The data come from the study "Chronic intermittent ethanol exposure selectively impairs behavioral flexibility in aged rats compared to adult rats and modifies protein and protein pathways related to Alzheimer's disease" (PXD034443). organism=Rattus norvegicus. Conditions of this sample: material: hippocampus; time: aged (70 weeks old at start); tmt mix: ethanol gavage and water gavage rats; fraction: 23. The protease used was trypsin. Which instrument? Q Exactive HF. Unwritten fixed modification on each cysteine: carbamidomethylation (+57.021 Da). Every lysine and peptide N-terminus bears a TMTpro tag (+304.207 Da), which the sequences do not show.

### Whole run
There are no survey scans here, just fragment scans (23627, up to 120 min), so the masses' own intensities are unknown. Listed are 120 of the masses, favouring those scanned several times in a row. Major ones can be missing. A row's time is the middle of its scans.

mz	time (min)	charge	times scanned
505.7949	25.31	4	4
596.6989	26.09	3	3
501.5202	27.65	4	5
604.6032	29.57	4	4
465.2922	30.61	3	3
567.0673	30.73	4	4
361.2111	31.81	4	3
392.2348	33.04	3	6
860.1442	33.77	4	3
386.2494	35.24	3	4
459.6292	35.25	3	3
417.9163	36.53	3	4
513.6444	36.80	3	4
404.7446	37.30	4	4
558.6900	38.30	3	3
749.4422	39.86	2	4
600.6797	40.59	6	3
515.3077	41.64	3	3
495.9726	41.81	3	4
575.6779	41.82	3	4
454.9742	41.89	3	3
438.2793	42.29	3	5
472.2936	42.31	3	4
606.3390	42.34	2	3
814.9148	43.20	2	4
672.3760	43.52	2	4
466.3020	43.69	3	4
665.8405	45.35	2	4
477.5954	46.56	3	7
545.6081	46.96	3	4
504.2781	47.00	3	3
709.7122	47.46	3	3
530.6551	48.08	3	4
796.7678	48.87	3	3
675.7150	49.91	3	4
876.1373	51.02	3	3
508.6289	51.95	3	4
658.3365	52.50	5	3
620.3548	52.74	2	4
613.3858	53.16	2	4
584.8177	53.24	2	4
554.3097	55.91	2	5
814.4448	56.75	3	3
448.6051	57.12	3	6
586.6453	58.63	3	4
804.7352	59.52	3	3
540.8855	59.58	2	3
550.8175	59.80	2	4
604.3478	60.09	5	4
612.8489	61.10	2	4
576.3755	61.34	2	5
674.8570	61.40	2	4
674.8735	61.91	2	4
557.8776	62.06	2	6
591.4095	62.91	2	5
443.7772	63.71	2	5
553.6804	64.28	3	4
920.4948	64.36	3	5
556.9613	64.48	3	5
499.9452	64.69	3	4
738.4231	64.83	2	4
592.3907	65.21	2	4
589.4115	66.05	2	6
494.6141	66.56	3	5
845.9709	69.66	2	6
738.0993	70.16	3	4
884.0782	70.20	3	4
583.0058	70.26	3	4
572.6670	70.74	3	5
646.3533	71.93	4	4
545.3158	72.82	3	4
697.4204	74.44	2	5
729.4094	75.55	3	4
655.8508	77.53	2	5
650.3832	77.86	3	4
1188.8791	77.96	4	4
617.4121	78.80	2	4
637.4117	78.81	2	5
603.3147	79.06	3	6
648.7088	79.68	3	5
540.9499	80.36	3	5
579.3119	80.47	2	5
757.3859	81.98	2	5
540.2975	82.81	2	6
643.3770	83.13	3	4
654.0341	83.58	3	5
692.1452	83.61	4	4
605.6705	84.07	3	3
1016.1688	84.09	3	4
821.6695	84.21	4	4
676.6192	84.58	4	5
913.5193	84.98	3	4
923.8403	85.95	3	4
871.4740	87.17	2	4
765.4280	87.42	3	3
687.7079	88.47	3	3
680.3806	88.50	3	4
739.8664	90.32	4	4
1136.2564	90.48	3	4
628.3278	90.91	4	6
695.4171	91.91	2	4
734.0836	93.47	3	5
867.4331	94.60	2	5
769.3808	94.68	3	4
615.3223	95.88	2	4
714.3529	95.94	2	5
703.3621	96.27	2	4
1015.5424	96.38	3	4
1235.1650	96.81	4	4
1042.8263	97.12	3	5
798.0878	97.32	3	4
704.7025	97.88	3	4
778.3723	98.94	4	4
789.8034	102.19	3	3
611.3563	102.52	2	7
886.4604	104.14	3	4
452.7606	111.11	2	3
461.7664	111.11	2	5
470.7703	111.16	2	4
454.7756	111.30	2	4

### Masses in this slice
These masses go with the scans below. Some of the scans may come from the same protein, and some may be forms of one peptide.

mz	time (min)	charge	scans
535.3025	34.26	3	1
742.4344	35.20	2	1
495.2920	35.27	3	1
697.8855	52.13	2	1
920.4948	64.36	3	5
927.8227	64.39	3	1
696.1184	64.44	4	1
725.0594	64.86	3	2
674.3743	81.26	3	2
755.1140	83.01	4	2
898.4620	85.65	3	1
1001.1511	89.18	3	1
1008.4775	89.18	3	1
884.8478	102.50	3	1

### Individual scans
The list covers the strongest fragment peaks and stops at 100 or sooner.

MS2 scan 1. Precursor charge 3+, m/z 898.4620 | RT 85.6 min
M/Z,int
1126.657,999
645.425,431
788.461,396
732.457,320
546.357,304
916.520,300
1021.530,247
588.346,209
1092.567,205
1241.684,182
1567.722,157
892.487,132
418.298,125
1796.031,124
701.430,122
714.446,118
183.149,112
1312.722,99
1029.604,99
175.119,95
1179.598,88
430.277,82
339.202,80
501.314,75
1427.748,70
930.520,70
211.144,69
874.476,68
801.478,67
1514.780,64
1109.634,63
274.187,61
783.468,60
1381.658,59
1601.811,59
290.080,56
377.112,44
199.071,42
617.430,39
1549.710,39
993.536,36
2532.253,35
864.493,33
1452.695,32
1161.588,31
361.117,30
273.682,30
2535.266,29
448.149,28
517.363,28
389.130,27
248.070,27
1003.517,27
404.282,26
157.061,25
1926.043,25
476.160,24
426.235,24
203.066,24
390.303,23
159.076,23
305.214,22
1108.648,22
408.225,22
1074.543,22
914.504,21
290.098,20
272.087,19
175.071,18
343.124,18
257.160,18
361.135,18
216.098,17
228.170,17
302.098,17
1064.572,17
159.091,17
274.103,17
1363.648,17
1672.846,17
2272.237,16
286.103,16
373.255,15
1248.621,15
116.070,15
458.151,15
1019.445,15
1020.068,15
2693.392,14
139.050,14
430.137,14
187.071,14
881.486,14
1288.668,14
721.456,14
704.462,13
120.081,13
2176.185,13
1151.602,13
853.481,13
Suggested sequence: LQVSCEASSDADPLQSLSAGVVR (0.99)
Protein: RCG20739, isoform CRA_b (Gon7, A6JEL5)
Marked peaks:
157.06 → SS-H2O internal
159.08 → AS internal
175.07 → SS internal
175.12 → y1
183.15 → PL-CO internal
187.07 → DA internal
203.07 → SD internal
211.14 → PL internal
216.10 → QS internal
248.07 → SC internal
257.16 → y2-NH3
272.09 → SSD-H2O internal
274.10 → SDA internal
274.19 → y2
290.08 → CE internal
290.10 → SSD internal
302.10 → DAD internal
305.21 → whole tag
339.20 → PLQ internal
361.12 → CEA internal
361.14 → ASSD internal
373.26 → y3
377.11 → SCE internal
389.13 → SDAD internal
390.30 → a1
418.30 → b1
426.24 → PLQS internal
430.28 → y4
448.15 → SCEA internal
501.31 → y5
546.36 → b2
588.35 → y6
617.43 → a3
645.43 → b3
701.43 → y7
704.46 → a4
714.45 → b4-H2O
732.46 → b4
788.46 → y8
864.49 → a5
874.48 → b5-H2O
892.49 → b5
916.52 → y9
993.54 → a6
1003.52 → b6-H2O
1021.53 → b6
1029.60 → y10
1064.57 → a7
1092.57 → b7
1108.65 → y11-H2O
1109.63 → y11-NH3
1126.66 → y11
1151.60 → a8
1161.59 → b8-H2O
1179.60 → b8
1241.68 → y12
1248.62 → b9-H2O
1312.72 → y13
1363.65 → b10-H2O
1381.66 → b10
1427.75 → y14
1452.70 → b11
1514.78 → y15
1549.71 → b12-H2O
1567.72 → b12
1601.81 → y16
1672.85 → y17

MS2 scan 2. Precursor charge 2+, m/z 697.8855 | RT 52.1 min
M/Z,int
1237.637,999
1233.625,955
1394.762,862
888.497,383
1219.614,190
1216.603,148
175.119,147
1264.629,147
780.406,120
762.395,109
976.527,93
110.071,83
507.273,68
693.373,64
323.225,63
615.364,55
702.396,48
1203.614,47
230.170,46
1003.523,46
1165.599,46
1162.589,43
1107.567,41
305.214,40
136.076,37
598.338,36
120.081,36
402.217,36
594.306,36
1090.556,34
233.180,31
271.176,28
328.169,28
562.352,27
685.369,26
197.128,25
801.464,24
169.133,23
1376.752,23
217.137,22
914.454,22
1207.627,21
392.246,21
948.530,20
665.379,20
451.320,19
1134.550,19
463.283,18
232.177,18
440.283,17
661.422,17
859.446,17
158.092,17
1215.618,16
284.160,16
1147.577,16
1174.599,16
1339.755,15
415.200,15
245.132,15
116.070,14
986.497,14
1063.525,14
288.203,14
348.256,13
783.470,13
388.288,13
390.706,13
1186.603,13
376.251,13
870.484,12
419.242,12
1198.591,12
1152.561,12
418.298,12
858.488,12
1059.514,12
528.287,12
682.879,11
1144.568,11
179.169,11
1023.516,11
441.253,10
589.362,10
Suggested sequence: SDSVSPVMIR (0.99)
Protein: Ubiquitin carboxyl-terminal hydrolase 19 (Usp19, Q6J1Y9)
Marked peaks:
158.09 → y1-NH3
175.12 → y1
271.18 → y2-NH3
284.16 → VSP internal
288.20 → y2
305.21 → whole tag
328.17 → PVM internal
392.25 → b1
402.22 → y3-NH3
415.20 → SPVM internal
419.24 → y3
441.25 → PVMI internal
507.27 → b2
594.31 → b3
598.34 → y5-NH3
615.36 → y5
665.38 → a4
685.37 → y6-NH3
693.37 → b4
702.40 → y6
762.40 → b5-H2O
780.41 → b5
801.46 → y7
859.45 → b6-H2O
870.48 → y8-H2O
888.50 → y8
948.53 → a7
976.53 → b7
986.50 → y9-NH3
1003.52 → y9
1107.57 → b8
1394.76 → precursor

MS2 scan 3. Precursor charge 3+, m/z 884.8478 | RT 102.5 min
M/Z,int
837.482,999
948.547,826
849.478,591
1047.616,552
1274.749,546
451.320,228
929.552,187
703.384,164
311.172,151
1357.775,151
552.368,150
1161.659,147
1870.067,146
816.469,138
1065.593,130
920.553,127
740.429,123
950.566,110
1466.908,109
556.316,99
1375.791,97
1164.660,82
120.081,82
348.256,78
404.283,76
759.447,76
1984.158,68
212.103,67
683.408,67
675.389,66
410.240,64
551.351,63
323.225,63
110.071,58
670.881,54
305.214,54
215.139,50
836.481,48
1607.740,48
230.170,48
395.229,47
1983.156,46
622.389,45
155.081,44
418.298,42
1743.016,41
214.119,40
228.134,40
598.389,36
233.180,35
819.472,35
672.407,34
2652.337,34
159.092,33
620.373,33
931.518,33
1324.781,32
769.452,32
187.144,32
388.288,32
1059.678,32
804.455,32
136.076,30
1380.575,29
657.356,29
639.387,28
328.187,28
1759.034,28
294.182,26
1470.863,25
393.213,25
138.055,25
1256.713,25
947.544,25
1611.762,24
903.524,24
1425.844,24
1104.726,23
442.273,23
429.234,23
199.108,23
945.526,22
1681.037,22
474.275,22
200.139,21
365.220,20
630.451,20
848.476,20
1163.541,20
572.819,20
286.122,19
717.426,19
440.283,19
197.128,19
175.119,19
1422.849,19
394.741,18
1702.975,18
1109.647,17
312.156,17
Suggested sequence: VFSPNVVNLTLVDLPGMTK (0.99)
Protein: Dynamin-1-like protein (Dnm1l, O35303)
Marked peaks:
120.08 → immonium F
155.08 → PG internal
187.14 → LT-CO internal
197.13 → LT-H2O internal
200.14 → NL-CO internal
212.10 → PN internal
214.12 → NV internal
215.14 → LT internal
228.13 → NL internal
286.12 → PGM internal
305.21 → whole tag
311.17 → PNV internal
328.19 → LVD internal
404.28 → b1
410.24 → y5-H2O^2
429.23 → TLVD internal
451.32 → y1
551.35 → b2
552.37 → y2
620.37 → b3-H2O
683.41 → y3
717.43 → b4-H2O
740.43 → y4
819.47 → y5-H2O
837.48 → y5
849.48 → b5
920.55 → a6
931.52 → b6-NH3
948.55 → b6
950.57 → y6
1047.62 → b7
1065.59 → y7
1161.66 → b8
1164.66 → y8
1274.75 → b9
1357.78 → b10-H2O
1375.79 → b10
1470.86 → b11-H2O
1702.98 → b13

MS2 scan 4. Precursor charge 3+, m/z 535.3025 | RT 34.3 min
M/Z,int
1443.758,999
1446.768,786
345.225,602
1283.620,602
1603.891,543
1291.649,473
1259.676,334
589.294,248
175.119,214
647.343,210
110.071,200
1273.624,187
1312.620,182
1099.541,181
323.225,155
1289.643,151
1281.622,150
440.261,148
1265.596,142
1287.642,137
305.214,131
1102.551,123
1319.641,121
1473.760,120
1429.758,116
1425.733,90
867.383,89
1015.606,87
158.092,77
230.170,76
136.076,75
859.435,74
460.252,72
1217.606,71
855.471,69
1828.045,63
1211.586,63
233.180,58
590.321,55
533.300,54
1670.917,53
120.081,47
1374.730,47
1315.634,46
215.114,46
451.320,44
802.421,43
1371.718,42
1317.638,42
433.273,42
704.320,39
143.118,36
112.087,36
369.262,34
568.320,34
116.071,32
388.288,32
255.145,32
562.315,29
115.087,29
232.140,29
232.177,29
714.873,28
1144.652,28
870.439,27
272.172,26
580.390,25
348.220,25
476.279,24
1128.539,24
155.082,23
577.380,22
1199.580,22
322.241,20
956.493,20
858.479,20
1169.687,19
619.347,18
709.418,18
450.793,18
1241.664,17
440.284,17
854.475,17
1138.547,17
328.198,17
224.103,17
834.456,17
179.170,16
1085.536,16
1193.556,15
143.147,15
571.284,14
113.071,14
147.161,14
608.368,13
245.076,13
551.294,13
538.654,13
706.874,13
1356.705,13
Suggested sequence: KYDEDLGR (0.99)
Protein: Spermatogenesis associated, serine-rich 2 (Spats2, A0A8I6ANK6)
Marked peaks:
112.09 → immonium R-NH3
136.08 → immonium Y
158.09 → y1-NH3
175.12 → y1
215.11 → y2-NH3
232.14 → y2
305.21 → whole tag
328.20 → y3-NH3
345.23 → y3
369.26 → b1^2
450.79 → b2^2
460.25 → y4
571.28 → y5-H2O
589.29 → y5
704.32 → y6
706.87 → b7-NH3^2
867.38 → y7
1015.61 → b3
1144.65 → b4
1241.66 → b5-H2O
1259.68 → b5
1603.89 → precursor

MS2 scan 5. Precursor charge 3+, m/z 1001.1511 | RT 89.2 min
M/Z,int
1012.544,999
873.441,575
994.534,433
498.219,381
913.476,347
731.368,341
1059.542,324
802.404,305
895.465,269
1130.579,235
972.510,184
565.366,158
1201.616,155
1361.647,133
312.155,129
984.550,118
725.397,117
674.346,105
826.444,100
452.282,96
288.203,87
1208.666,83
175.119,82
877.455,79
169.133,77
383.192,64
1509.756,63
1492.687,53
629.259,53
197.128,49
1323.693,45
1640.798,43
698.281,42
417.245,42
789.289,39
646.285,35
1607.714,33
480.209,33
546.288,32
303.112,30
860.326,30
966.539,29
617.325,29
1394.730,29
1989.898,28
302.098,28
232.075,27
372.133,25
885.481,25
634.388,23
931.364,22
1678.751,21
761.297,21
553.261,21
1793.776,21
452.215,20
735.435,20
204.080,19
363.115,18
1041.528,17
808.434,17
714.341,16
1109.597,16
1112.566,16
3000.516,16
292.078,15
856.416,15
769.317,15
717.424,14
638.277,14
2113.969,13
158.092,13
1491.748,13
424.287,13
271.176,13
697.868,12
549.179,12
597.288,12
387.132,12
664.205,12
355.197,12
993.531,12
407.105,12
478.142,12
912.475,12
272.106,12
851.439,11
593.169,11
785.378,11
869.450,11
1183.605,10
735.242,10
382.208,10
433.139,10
Suggested sequence: FICTSVPVDADMCAASVAAGGAEELR (0.99)
Protein: Neuronal pentraxin-1 (Nptx1, P47971)
Marked peaks:
158.09 → y1-NH3
169.13 → VP-CO internal
175.12 → y1
197.13 → VP internal
204.08 → CA-CO internal
232.08 → CA internal
271.18 → y2-NH3
288.20 → y2
292.08 → MC internal
302.10 → DAD internal
303.11 → CAA internal
312.16 → PVD internal
363.12 → MCA internal
383.19 → PVDA internal
407.11 → DMC internal
417.25 → y3
424.29 → a1
433.14 → DADM internal
452.28 → b1
478.14 → ADMC internal
498.22 → PVDAD internal
546.29 → y4
565.37 → b2
617.33 → y5
629.26 → PVDADM internal
674.35 → y6
714.34 → y7-NH3
725.40 → b3
731.37 → y7
785.38 → y8-NH3
802.40 → y8
808.43 → b4-H2O
826.44 → b4
856.42 → y9-NH3
873.44 → y9
885.48 → a5
895.47 → b5-H2O
913.48 → b5
972.51 → y10
984.55 → a6
994.53 → b6-H2O
1012.54 → b6
1041.53 → y11-H2O
1059.54 → y11
1109.60 → b7
1112.57 → y12-H2O
1130.58 → y12
1183.61 → y13-H2O
1201.62 → y13
1208.67 → b8
1323.69 → b9
1361.65 → y14
1394.73 → b10
1491.75 → b11-H2O
1492.69 → y15
1509.76 → b11
1607.71 → y16
1640.80 → b12
1678.75 → y17
1793.78 → y18
1989.90 → y20

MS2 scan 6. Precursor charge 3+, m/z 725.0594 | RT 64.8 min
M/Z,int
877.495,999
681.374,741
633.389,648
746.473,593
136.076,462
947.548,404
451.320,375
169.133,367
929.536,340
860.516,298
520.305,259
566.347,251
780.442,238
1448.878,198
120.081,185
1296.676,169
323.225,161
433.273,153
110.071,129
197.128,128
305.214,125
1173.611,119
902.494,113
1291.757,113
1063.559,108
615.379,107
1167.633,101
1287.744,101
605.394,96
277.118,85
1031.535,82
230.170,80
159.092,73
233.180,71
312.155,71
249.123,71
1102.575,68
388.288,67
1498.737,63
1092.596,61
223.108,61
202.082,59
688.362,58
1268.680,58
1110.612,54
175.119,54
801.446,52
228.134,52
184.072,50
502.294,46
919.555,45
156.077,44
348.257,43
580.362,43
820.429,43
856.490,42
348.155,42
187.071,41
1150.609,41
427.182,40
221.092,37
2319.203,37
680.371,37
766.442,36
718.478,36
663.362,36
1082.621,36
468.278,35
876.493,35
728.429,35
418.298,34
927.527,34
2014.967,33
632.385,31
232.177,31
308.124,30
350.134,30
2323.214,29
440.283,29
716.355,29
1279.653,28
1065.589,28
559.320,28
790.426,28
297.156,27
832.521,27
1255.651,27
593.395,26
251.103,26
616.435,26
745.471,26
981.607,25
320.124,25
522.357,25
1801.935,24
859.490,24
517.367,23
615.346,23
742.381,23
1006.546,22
Suggested sequence: QSLLNSYGEPVDDK (0.99)
Protein: Dynamin-1-like protein (Dnm1l, O35303)
Marked peaks:
136.08 → immonium Y
169.13 → PV-CO internal
184.07 → NS-H2O internal
187.07 → GE internal
197.13 → PV internal
202.08 → NS internal
221.09 → YG internal
223.11 → SY-CO internal
228.13 → LN internal
251.10 → SY internal
305.21 → whole tag
308.12 → SYG internal
312.16 → PVD internal
350.13 → YGE internal
427.18 → PVDD internal
433.27 → b1
451.32 → y1
502.29 → b2-H2O
520.31 → b2
566.35 → y2
605.39 → a3
615.38 → b3-H2O
633.39 → b3
663.36 → y3-H2O
681.37 → y3
718.48 → a4
746.47 → b4
780.44 → y4
832.52 → a5
859.49 → y5-H2O
860.52 → b5
877.50 → y5
919.56 → a6
929.54 → b6-H2O
947.55 → b6
1006.55 → y6
1063.56 → y7
1082.62 → a7
1092.60 → b7-H2O
1110.61 → b7
1150.61 → b8-NH3
1167.63 → b8
1268.68 → a9
1279.65 → b9-NH3
1296.68 → b9

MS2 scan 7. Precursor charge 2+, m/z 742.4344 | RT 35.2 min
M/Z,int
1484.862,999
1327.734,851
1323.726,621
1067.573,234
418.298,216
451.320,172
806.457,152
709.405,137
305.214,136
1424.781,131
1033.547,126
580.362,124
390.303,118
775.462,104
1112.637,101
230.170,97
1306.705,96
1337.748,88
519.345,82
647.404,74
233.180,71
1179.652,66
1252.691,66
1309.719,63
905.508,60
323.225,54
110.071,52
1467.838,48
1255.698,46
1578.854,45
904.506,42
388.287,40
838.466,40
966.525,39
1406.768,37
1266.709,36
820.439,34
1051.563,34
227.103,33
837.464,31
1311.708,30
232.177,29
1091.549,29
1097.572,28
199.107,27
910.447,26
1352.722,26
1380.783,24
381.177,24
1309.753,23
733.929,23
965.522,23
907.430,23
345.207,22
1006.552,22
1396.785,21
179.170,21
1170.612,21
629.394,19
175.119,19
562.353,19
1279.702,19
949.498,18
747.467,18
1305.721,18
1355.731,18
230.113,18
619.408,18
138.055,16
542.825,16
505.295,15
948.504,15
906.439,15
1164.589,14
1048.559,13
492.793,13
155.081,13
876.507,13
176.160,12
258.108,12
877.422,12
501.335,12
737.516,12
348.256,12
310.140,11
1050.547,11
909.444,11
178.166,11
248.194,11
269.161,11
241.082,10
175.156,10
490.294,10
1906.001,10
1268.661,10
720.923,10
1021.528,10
Suggested sequence: ITQQEEK (0.99)
Protein: RB1-inducible coiled-coil protein 1 (Rb1cc1, D3ZHK4)
Marked peaks:
305.21 → whole tag
390.30 → a1
418.30 → b1
451.32 → y1
501.34 → b2-H2O
519.35 → b2
562.35 → y2-H2O
580.36 → y2
619.41 → a3
629.39 → b3-H2O
647.40 → b3
709.41 → y3
747.47 → a4
775.46 → b4
820.44 → y4-NH3
837.46 → y4
876.51 → a5
904.51 → b5
948.50 → y5-NH3
965.52 → y5
1033.55 → b6
1048.56 → y6-H2O

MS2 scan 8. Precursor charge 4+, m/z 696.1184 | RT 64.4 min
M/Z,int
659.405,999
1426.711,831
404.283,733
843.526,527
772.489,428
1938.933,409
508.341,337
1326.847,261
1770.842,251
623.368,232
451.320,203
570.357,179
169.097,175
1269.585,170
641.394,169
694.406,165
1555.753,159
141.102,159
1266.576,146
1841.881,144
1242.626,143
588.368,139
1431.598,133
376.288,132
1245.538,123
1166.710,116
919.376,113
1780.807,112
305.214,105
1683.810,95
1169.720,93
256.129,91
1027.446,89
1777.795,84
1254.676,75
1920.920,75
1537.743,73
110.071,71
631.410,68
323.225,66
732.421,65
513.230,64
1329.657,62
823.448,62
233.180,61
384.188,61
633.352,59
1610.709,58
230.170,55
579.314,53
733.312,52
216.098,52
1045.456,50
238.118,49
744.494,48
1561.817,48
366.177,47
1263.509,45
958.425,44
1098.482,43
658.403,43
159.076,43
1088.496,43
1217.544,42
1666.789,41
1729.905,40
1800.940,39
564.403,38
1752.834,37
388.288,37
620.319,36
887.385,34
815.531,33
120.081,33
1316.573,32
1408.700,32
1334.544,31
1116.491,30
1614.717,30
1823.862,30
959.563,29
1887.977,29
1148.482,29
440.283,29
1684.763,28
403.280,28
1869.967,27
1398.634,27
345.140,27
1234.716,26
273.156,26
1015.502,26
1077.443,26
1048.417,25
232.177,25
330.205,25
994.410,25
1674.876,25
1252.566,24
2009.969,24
Suggested sequence: unassigned

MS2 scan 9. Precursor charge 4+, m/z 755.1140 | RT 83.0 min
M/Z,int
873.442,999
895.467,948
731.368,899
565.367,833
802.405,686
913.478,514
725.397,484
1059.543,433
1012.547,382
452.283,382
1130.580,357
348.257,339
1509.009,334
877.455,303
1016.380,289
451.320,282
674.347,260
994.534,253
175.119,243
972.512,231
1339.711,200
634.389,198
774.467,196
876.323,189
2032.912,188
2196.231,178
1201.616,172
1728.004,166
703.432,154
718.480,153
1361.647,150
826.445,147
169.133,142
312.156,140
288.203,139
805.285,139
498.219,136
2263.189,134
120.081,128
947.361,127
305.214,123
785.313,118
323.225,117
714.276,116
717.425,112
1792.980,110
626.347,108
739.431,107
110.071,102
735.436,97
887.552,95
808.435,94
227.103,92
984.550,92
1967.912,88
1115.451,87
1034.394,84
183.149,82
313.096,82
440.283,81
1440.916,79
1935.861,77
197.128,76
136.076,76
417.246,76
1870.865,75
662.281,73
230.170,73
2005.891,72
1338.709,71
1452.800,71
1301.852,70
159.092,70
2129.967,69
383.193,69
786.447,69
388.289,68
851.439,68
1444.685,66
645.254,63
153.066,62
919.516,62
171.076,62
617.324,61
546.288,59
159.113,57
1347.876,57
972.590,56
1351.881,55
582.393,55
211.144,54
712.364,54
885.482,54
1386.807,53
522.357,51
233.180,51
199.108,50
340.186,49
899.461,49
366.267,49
Compared with scan 5, this peptide measures about 16.00 Da heavier. The peaks in common include scan 5's y7, y8, y9, y10, y11, y12, y13 and y14. Moved by the same mass: that scan's y20 to 2005.89.
Suggested sequence: FICTSVPVDADM[+15.9949]CAASVAAGGAEELR (0.99)
Protein: Neuronal pentraxin-1 (Nptx1, P47971)
Marked peaks:
120.08 → immonium F
169.13 → VP-CO internal
175.12 → y1
197.13 → VP internal
288.20 → y2
305.21 → whole tag
312.16 → PVD internal
383.19 → PVDA internal
417.25 → y3
452.28 → b1
498.22 → PVDAD internal
546.29 → y4
565.37 → b2
617.32 → y5
645.25 → PVDADM[+15.9949] internal
674.35 → y6
725.40 → b3
731.37 → y7
802.41 → y8
808.44 → b4-H2O
826.45 → b4
873.44 → y9
885.48 → a5
895.47 → b5-H2O
913.48 → b5
972.51 → y10
984.55 → a6
994.53 → b6-H2O
1012.55 → b6
1059.54 → y11
1130.58 → y12
1201.62 → y13
1361.65 → y14
1444.69 → y15-CH4SO
2005.89 → y20

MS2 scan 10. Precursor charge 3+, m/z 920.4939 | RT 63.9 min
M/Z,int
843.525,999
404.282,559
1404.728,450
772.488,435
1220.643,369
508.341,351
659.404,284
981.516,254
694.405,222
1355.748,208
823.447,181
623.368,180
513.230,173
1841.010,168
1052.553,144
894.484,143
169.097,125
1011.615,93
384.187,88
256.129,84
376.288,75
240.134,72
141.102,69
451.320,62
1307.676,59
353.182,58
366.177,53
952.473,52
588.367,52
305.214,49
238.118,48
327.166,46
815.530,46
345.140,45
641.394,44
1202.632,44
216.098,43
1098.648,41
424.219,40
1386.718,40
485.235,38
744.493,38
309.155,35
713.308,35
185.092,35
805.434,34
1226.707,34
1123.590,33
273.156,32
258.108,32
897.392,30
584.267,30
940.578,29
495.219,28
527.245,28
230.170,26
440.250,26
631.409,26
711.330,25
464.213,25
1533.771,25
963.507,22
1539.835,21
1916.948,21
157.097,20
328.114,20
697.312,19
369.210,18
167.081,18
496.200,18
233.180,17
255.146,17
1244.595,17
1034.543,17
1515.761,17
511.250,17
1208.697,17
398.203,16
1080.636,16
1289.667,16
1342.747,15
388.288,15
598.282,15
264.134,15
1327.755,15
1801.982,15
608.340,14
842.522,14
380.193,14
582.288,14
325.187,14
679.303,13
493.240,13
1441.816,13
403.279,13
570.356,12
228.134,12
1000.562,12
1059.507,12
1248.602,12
Suggested sequence: VPSALAPASQEPSPAASAEADGK (0.99)
Protein: Dynamin-1-like protein (Dnm1l, O35303)
Marked peaks:
141.10 → AP-CO internal
157.10 → PS-CO internal
167.08 → PS-H2O internal
169.10 → AP internal
185.09 → PS internal
216.10 → SQ internal
238.12 → PSA-H2O internal
240.13 → APA internal
256.13 → PSA internal
258.11 → QE internal
305.21 → whole tag
327.17 → APAS internal
345.14 → SQE internal
353.18 → PSPA internal
369.21 → PSAL internal
376.29 → a1
384.19 → PASQ internal
398.20 → PAASA internal
404.28 → b1
424.22 → PSPAA internal
440.25 → PSALA internal
451.32 → y1
508.34 → y2
511.25 → PSPAAS internal
513.23 → PASQE internal
527.25 → PAASAE internal
570.36 → b3-H2O
588.37 → b3
623.37 → y3
631.41 → a4
641.39 → b4-H2O
659.40 → b4
694.41 → y4
744.49 → a5
772.49 → b5
805.43 → y5-H2O
815.53 → a6
823.45 → y5
843.53 → b6
894.48 → y6
940.58 → b7
963.51 → y7-H2O
981.52 → y7
1011.62 → b8
1034.54 → y8-H2O
1052.55 → y8
1080.64 → b9-H2O
1098.65 → b9
1123.59 → y9
1202.63 → y10-H2O
1208.70 → b10-H2O
1220.64 → y10
1226.71 → b10
1289.67 → y11-H2O
1307.68 → y11
1327.76 → a11
1355.75 → b11
1386.72 → y12-H2O
1404.73 → y12
1515.76 → y13-H2O
1533.77 → y13
1539.84 → b13
1916.95 → y17

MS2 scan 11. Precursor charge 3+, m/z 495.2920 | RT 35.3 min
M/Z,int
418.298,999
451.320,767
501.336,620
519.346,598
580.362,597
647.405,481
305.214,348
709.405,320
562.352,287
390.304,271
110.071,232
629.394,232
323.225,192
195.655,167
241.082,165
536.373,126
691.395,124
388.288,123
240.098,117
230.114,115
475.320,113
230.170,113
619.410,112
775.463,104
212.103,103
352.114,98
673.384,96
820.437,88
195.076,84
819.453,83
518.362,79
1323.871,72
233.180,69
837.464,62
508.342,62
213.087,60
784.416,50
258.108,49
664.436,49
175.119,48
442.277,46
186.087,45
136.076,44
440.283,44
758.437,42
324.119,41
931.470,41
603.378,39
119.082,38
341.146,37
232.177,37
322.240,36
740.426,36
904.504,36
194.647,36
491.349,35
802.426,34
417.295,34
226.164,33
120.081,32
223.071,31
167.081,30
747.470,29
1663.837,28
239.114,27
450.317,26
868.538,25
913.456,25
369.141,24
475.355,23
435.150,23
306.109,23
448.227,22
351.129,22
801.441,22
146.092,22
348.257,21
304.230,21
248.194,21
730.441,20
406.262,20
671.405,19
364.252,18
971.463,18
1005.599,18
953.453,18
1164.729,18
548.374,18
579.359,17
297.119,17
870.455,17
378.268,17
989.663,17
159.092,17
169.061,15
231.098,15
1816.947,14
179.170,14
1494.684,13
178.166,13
Same neutral mass as scan 7, in a different charge state and at about the same time. The peaks in common include that scan's b2, b3, b4, b5, y1, y2, y3 and y4.
Suggested sequence: ITQQEEK (0.99)
Protein: RB1-inducible coiled-coil protein 1 (Rb1cc1, D3ZHK4)
Marked peaks:
212.10 → TQ-H2O internal
226.16 → y1^2
230.11 → TQ internal
240.10 → QE-H2O internal
258.11 → QE internal
305.21 → whole tag
390.30 → a1
418.30 → b1
451.32 → y1
491.35 → a2
501.34 → b2-H2O
519.35 → b2
562.35 → y2-H2O
580.36 → y2
619.41 → a3
629.39 → b3-H2O
647.41 → b3
691.40 → y3-H2O
709.41 → y3
747.47 → a4
758.44 → b4-NH3
775.46 → b4
819.45 → y4-H2O
820.44 → y4-NH3
837.46 → y4
904.50 → b5

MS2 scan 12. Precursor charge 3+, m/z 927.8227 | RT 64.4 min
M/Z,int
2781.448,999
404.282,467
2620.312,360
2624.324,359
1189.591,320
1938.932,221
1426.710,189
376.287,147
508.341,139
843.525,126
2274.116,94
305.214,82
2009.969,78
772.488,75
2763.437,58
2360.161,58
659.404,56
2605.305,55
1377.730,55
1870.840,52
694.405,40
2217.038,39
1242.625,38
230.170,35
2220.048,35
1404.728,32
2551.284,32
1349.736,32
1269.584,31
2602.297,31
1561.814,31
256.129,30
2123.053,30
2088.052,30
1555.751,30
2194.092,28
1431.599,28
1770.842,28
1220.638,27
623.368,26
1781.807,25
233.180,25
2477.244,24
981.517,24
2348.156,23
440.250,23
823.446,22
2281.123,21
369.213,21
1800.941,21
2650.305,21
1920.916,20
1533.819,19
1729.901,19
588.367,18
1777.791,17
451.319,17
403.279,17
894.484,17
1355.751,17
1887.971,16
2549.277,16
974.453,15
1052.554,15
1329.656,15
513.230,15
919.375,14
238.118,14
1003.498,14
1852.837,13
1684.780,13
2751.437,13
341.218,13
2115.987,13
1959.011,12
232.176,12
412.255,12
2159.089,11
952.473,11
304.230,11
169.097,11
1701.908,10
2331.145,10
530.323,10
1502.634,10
Compared with scan 10, the neutral mass is about 21.99 Da heavier. Shared peaks include scan 10's y3, y4, y5, y6, y7, y8, y10 and y12. Shifted by that mass: scan 10's b11 to 1377.73, b13 to 1561.81, y13 to 1555.75, y17 to 1938.93.
Suggested sequence: VPSALAPASQEPSPAASAEADGK with a sodium ion in place of a proton (+21.982 Da) (unlocalised) (0.90)
Protein: Dynamin-1-like protein (Dnm1l, O35303)
Marked peaks:
169.10 → AP internal
238.12 → PSA-H2O internal
256.13 → PSA internal
305.21 → whole tag
369.21 → PSAL internal
376.29 → a1
404.28 → b1
440.25 → PSALA internal
451.32 → y1
508.34 → y2
588.37 → b3
623.37 → y3
659.40 → b4
694.41 → y4
772.49 → b5
823.45 → y5
843.53 → b6
894.48 → y6
981.52 → y7
1052.55 → y8
1189.59 → y22^2
1220.64 → y10
1349.74 → a11
1377.73 → b11
1404.73 → y12
1533.82 → a13
1555.75 → y13
1561.81 → b13
1701.91 → a15
1729.90 → b15
1770.84 → y15
1800.94 → b16
1887.97 → b17
1920.92 → y17-H2O
1938.93 → y17
1959.01 → b18
2009.97 → y18
2088.05 → b19
2123.05 → y19
2159.09 → b20
2194.09 → y20
2274.12 → b21
2281.12 → y21
2331.15 → b22
2360.16 → y22-H2O
2781.45 → precursor

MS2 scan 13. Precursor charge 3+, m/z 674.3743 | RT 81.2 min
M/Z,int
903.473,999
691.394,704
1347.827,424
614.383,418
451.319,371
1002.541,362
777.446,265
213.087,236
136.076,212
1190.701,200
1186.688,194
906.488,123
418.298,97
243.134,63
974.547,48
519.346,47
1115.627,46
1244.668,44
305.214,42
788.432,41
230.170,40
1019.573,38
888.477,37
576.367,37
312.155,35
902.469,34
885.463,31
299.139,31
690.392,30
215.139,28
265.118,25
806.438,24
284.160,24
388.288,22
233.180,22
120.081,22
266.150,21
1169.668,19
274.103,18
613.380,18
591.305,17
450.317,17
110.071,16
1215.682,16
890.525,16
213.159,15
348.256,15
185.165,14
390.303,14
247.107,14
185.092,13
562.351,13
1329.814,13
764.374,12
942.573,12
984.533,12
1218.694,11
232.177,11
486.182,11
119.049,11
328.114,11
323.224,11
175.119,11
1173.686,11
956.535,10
Suggested sequence: LTGDPDVLEYYK (0.99)
Protein: GRB2-associated binding protein 1 (Gab1, A0ABK0M2Z7)
Marked peaks:
136.08 → immonium Y
185.09 → DP-CO internal
185.17 → VL-CO internal
213.09 → DP internal
213.16 → VL internal
215.14 → LE-CO internal
243.13 → LE internal
274.10 → TGD internal
305.21 → whole tag
312.16 → PDV internal
328.11 → DPD internal
390.30 → a1
418.30 → b1
451.32 → y1
519.35 → b2
576.37 → b3
614.38 → y2
691.39 → b4
777.45 → y3
885.46 → b6-H2O
888.48 → y4-H2O
903.47 → b6
906.49 → y4
974.55 → a7
984.53 → b7-H2O
1002.54 → b7
1019.57 → y5
1115.63 → b8
1244.67 → b9

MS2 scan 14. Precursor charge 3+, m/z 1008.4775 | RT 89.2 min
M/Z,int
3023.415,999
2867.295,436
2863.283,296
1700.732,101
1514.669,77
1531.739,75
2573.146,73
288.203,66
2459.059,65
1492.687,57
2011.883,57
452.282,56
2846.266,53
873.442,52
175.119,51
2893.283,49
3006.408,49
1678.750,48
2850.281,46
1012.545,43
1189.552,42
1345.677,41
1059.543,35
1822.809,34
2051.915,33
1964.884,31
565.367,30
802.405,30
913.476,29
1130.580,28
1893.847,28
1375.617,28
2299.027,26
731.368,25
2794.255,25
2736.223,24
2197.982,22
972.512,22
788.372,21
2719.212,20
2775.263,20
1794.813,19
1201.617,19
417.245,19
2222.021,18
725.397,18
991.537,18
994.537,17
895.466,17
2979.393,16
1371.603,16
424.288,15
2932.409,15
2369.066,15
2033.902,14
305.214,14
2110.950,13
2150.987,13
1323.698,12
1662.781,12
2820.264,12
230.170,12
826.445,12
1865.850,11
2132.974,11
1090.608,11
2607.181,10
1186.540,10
Compared with scan 5, this peptide measures about 21.98 Da heavier. Recurring here: scan 5's y8, y9, y10, y11, y12, y13, y15 and y17. Shifted by that mass: that scan's b9 to 1345.68, b11 to 1531.74, b12 to 1662.78, y20 to 2011.88.
Suggested sequence: FICTSVPVDADMCAASVAAGGAEELR, carrying a sodium ion in place of a proton (+21.982 Da) at an undetermined site (0.90)
Protein: Neuronal pentraxin-1 (Nptx1, P47971)
Marked peaks:
175.12 → y1
288.20 → y2
305.21 → whole tag
417.25 → y3
424.29 → a1
452.28 → b1
565.37 → b2
725.40 → b3
731.37 → y7
802.41 → y8
826.45 → b4
873.44 → y9
895.47 → b5-H2O
913.48 → b5
972.51 → y10
994.54 → b6-H2O
1012.55 → b6
1059.54 → y11
1130.58 → y12
1201.62 → y13
1345.68 → b9
1492.69 → y15
1531.74 → b11
1662.78 → b12
1678.75 → y17
1794.81 → a13
1822.81 → b13
1865.85 → a14
1893.85 → b14
1964.88 → b15
2011.88 → y20
2033.90 → b16-H2O
2051.92 → b16
2110.95 → y21
2132.97 → b17-H2O
2150.99 → b17
2197.98 → y22
2222.02 → b18
2299.03 → y23
2459.06 → y24
2607.18 → b23
2736.22 → b24
3023.42 → precursor

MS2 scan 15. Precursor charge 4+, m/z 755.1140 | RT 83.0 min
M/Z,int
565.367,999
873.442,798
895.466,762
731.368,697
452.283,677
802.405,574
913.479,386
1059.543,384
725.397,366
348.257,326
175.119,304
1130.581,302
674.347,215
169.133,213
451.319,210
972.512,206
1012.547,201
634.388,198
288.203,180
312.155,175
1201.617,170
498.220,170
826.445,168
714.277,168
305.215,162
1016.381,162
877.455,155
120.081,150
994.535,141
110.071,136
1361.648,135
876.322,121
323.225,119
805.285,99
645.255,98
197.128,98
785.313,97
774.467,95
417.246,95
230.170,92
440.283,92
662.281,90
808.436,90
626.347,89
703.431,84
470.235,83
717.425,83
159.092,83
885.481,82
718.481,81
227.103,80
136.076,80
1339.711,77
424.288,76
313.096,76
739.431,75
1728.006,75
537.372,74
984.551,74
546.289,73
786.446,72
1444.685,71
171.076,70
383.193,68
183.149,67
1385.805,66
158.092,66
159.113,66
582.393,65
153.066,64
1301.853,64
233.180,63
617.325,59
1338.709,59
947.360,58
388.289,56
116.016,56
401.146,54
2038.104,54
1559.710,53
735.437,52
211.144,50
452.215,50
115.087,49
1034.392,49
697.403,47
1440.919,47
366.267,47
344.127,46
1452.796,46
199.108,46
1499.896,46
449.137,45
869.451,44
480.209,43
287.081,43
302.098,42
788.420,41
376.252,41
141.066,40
Same precursor as scan 9 and at about the same time. The peaks in common include scan 9's y7, y8, y9, y10, y11, y12, y13 and y14.
Suggested sequence: FICTSVPVDADM[+15.9949]CAASVAAGGAEELR (0.99)
Protein: Neuronal pentraxin-1 (Nptx1, P47971)
Marked peaks:
120.08 → immonium F
158.09 → y1-NH3
169.13 → VP-CO internal
175.12 → y1
197.13 → VP internal
288.20 → y2
302.10 → DAD internal
305.22 → whole tag
312.16 → PVD internal
383.19 → PVDA internal
417.25 → y3
424.29 → a1
449.14 → DADM[+15.9949] internal
452.28 → b1
498.22 → PVDAD internal
537.37 → a2
546.29 → y4
565.37 → b2
617.33 → y5
645.26 → PVDADM[+15.9949] internal
674.35 → y6
697.40 → a3
725.40 → b3
731.37 → y7
802.41 → y8
808.44 → b4-H2O
826.45 → b4
873.44 → y9
885.48 → a5
895.47 → b5-H2O
913.48 → b5
972.51 → y10
984.55 → a6
994.54 → b6-H2O
1012.55 → b6
1059.54 → y11
1130.58 → y12
1201.62 → y13
1361.65 → y14
1444.69 → y15-CH4SO
1559.71 → y16-CH4SO

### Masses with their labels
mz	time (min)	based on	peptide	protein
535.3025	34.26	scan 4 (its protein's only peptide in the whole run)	KYDEDLGR	Spats2 (rests on one peptide)
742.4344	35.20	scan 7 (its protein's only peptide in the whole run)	ITQQEEK	Rb1cc1 (rests on one peptide)
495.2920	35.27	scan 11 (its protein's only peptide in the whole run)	ITQQEEK	Rb1cc1 (rests on one peptide)
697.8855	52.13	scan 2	SDSVSPVMIR	Usp19
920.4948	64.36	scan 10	VPSALAPASQEPSPAASAEADGK	Dnm1l
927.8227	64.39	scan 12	VPSALAPASQEPSPAASAEADGK with a sodium ion in place of a proton (+21.982 Da); the site is not settled	Dnm1l
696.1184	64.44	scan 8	not assigned	-
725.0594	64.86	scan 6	QSLLNSYGEPVDDK	Dnm1l
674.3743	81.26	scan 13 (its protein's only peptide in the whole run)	LTGDPDVLEYYK	Gab1 (rests on one peptide)
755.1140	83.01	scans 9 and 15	FICTSVPVDADM[+15.9949]CAASVAAGGAEELR	Nptx1
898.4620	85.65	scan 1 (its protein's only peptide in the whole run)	LQVSCEASSDADPLQSLSAGVVR	Gon7 (rests on one peptide)
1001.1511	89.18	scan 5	FICTSVPVDADMCAASVAAGGAEELR	Nptx1
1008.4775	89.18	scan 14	FICTSVPVDADMCAASVAAGGAEELR with a sodium ion in place of a proton (+21.982 Da) (unlocalised)	Nptx1
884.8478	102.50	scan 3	VFSPNVVNLTLVDLPGMTK	Dnm1l

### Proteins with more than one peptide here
- Scans 3, 6, 10 and 12: 3 peptides of Dynamin-1-like protein (Dnm1l, O35303). These scans cover residues 147-165, 329-342 and 549-571 of its 755 residues.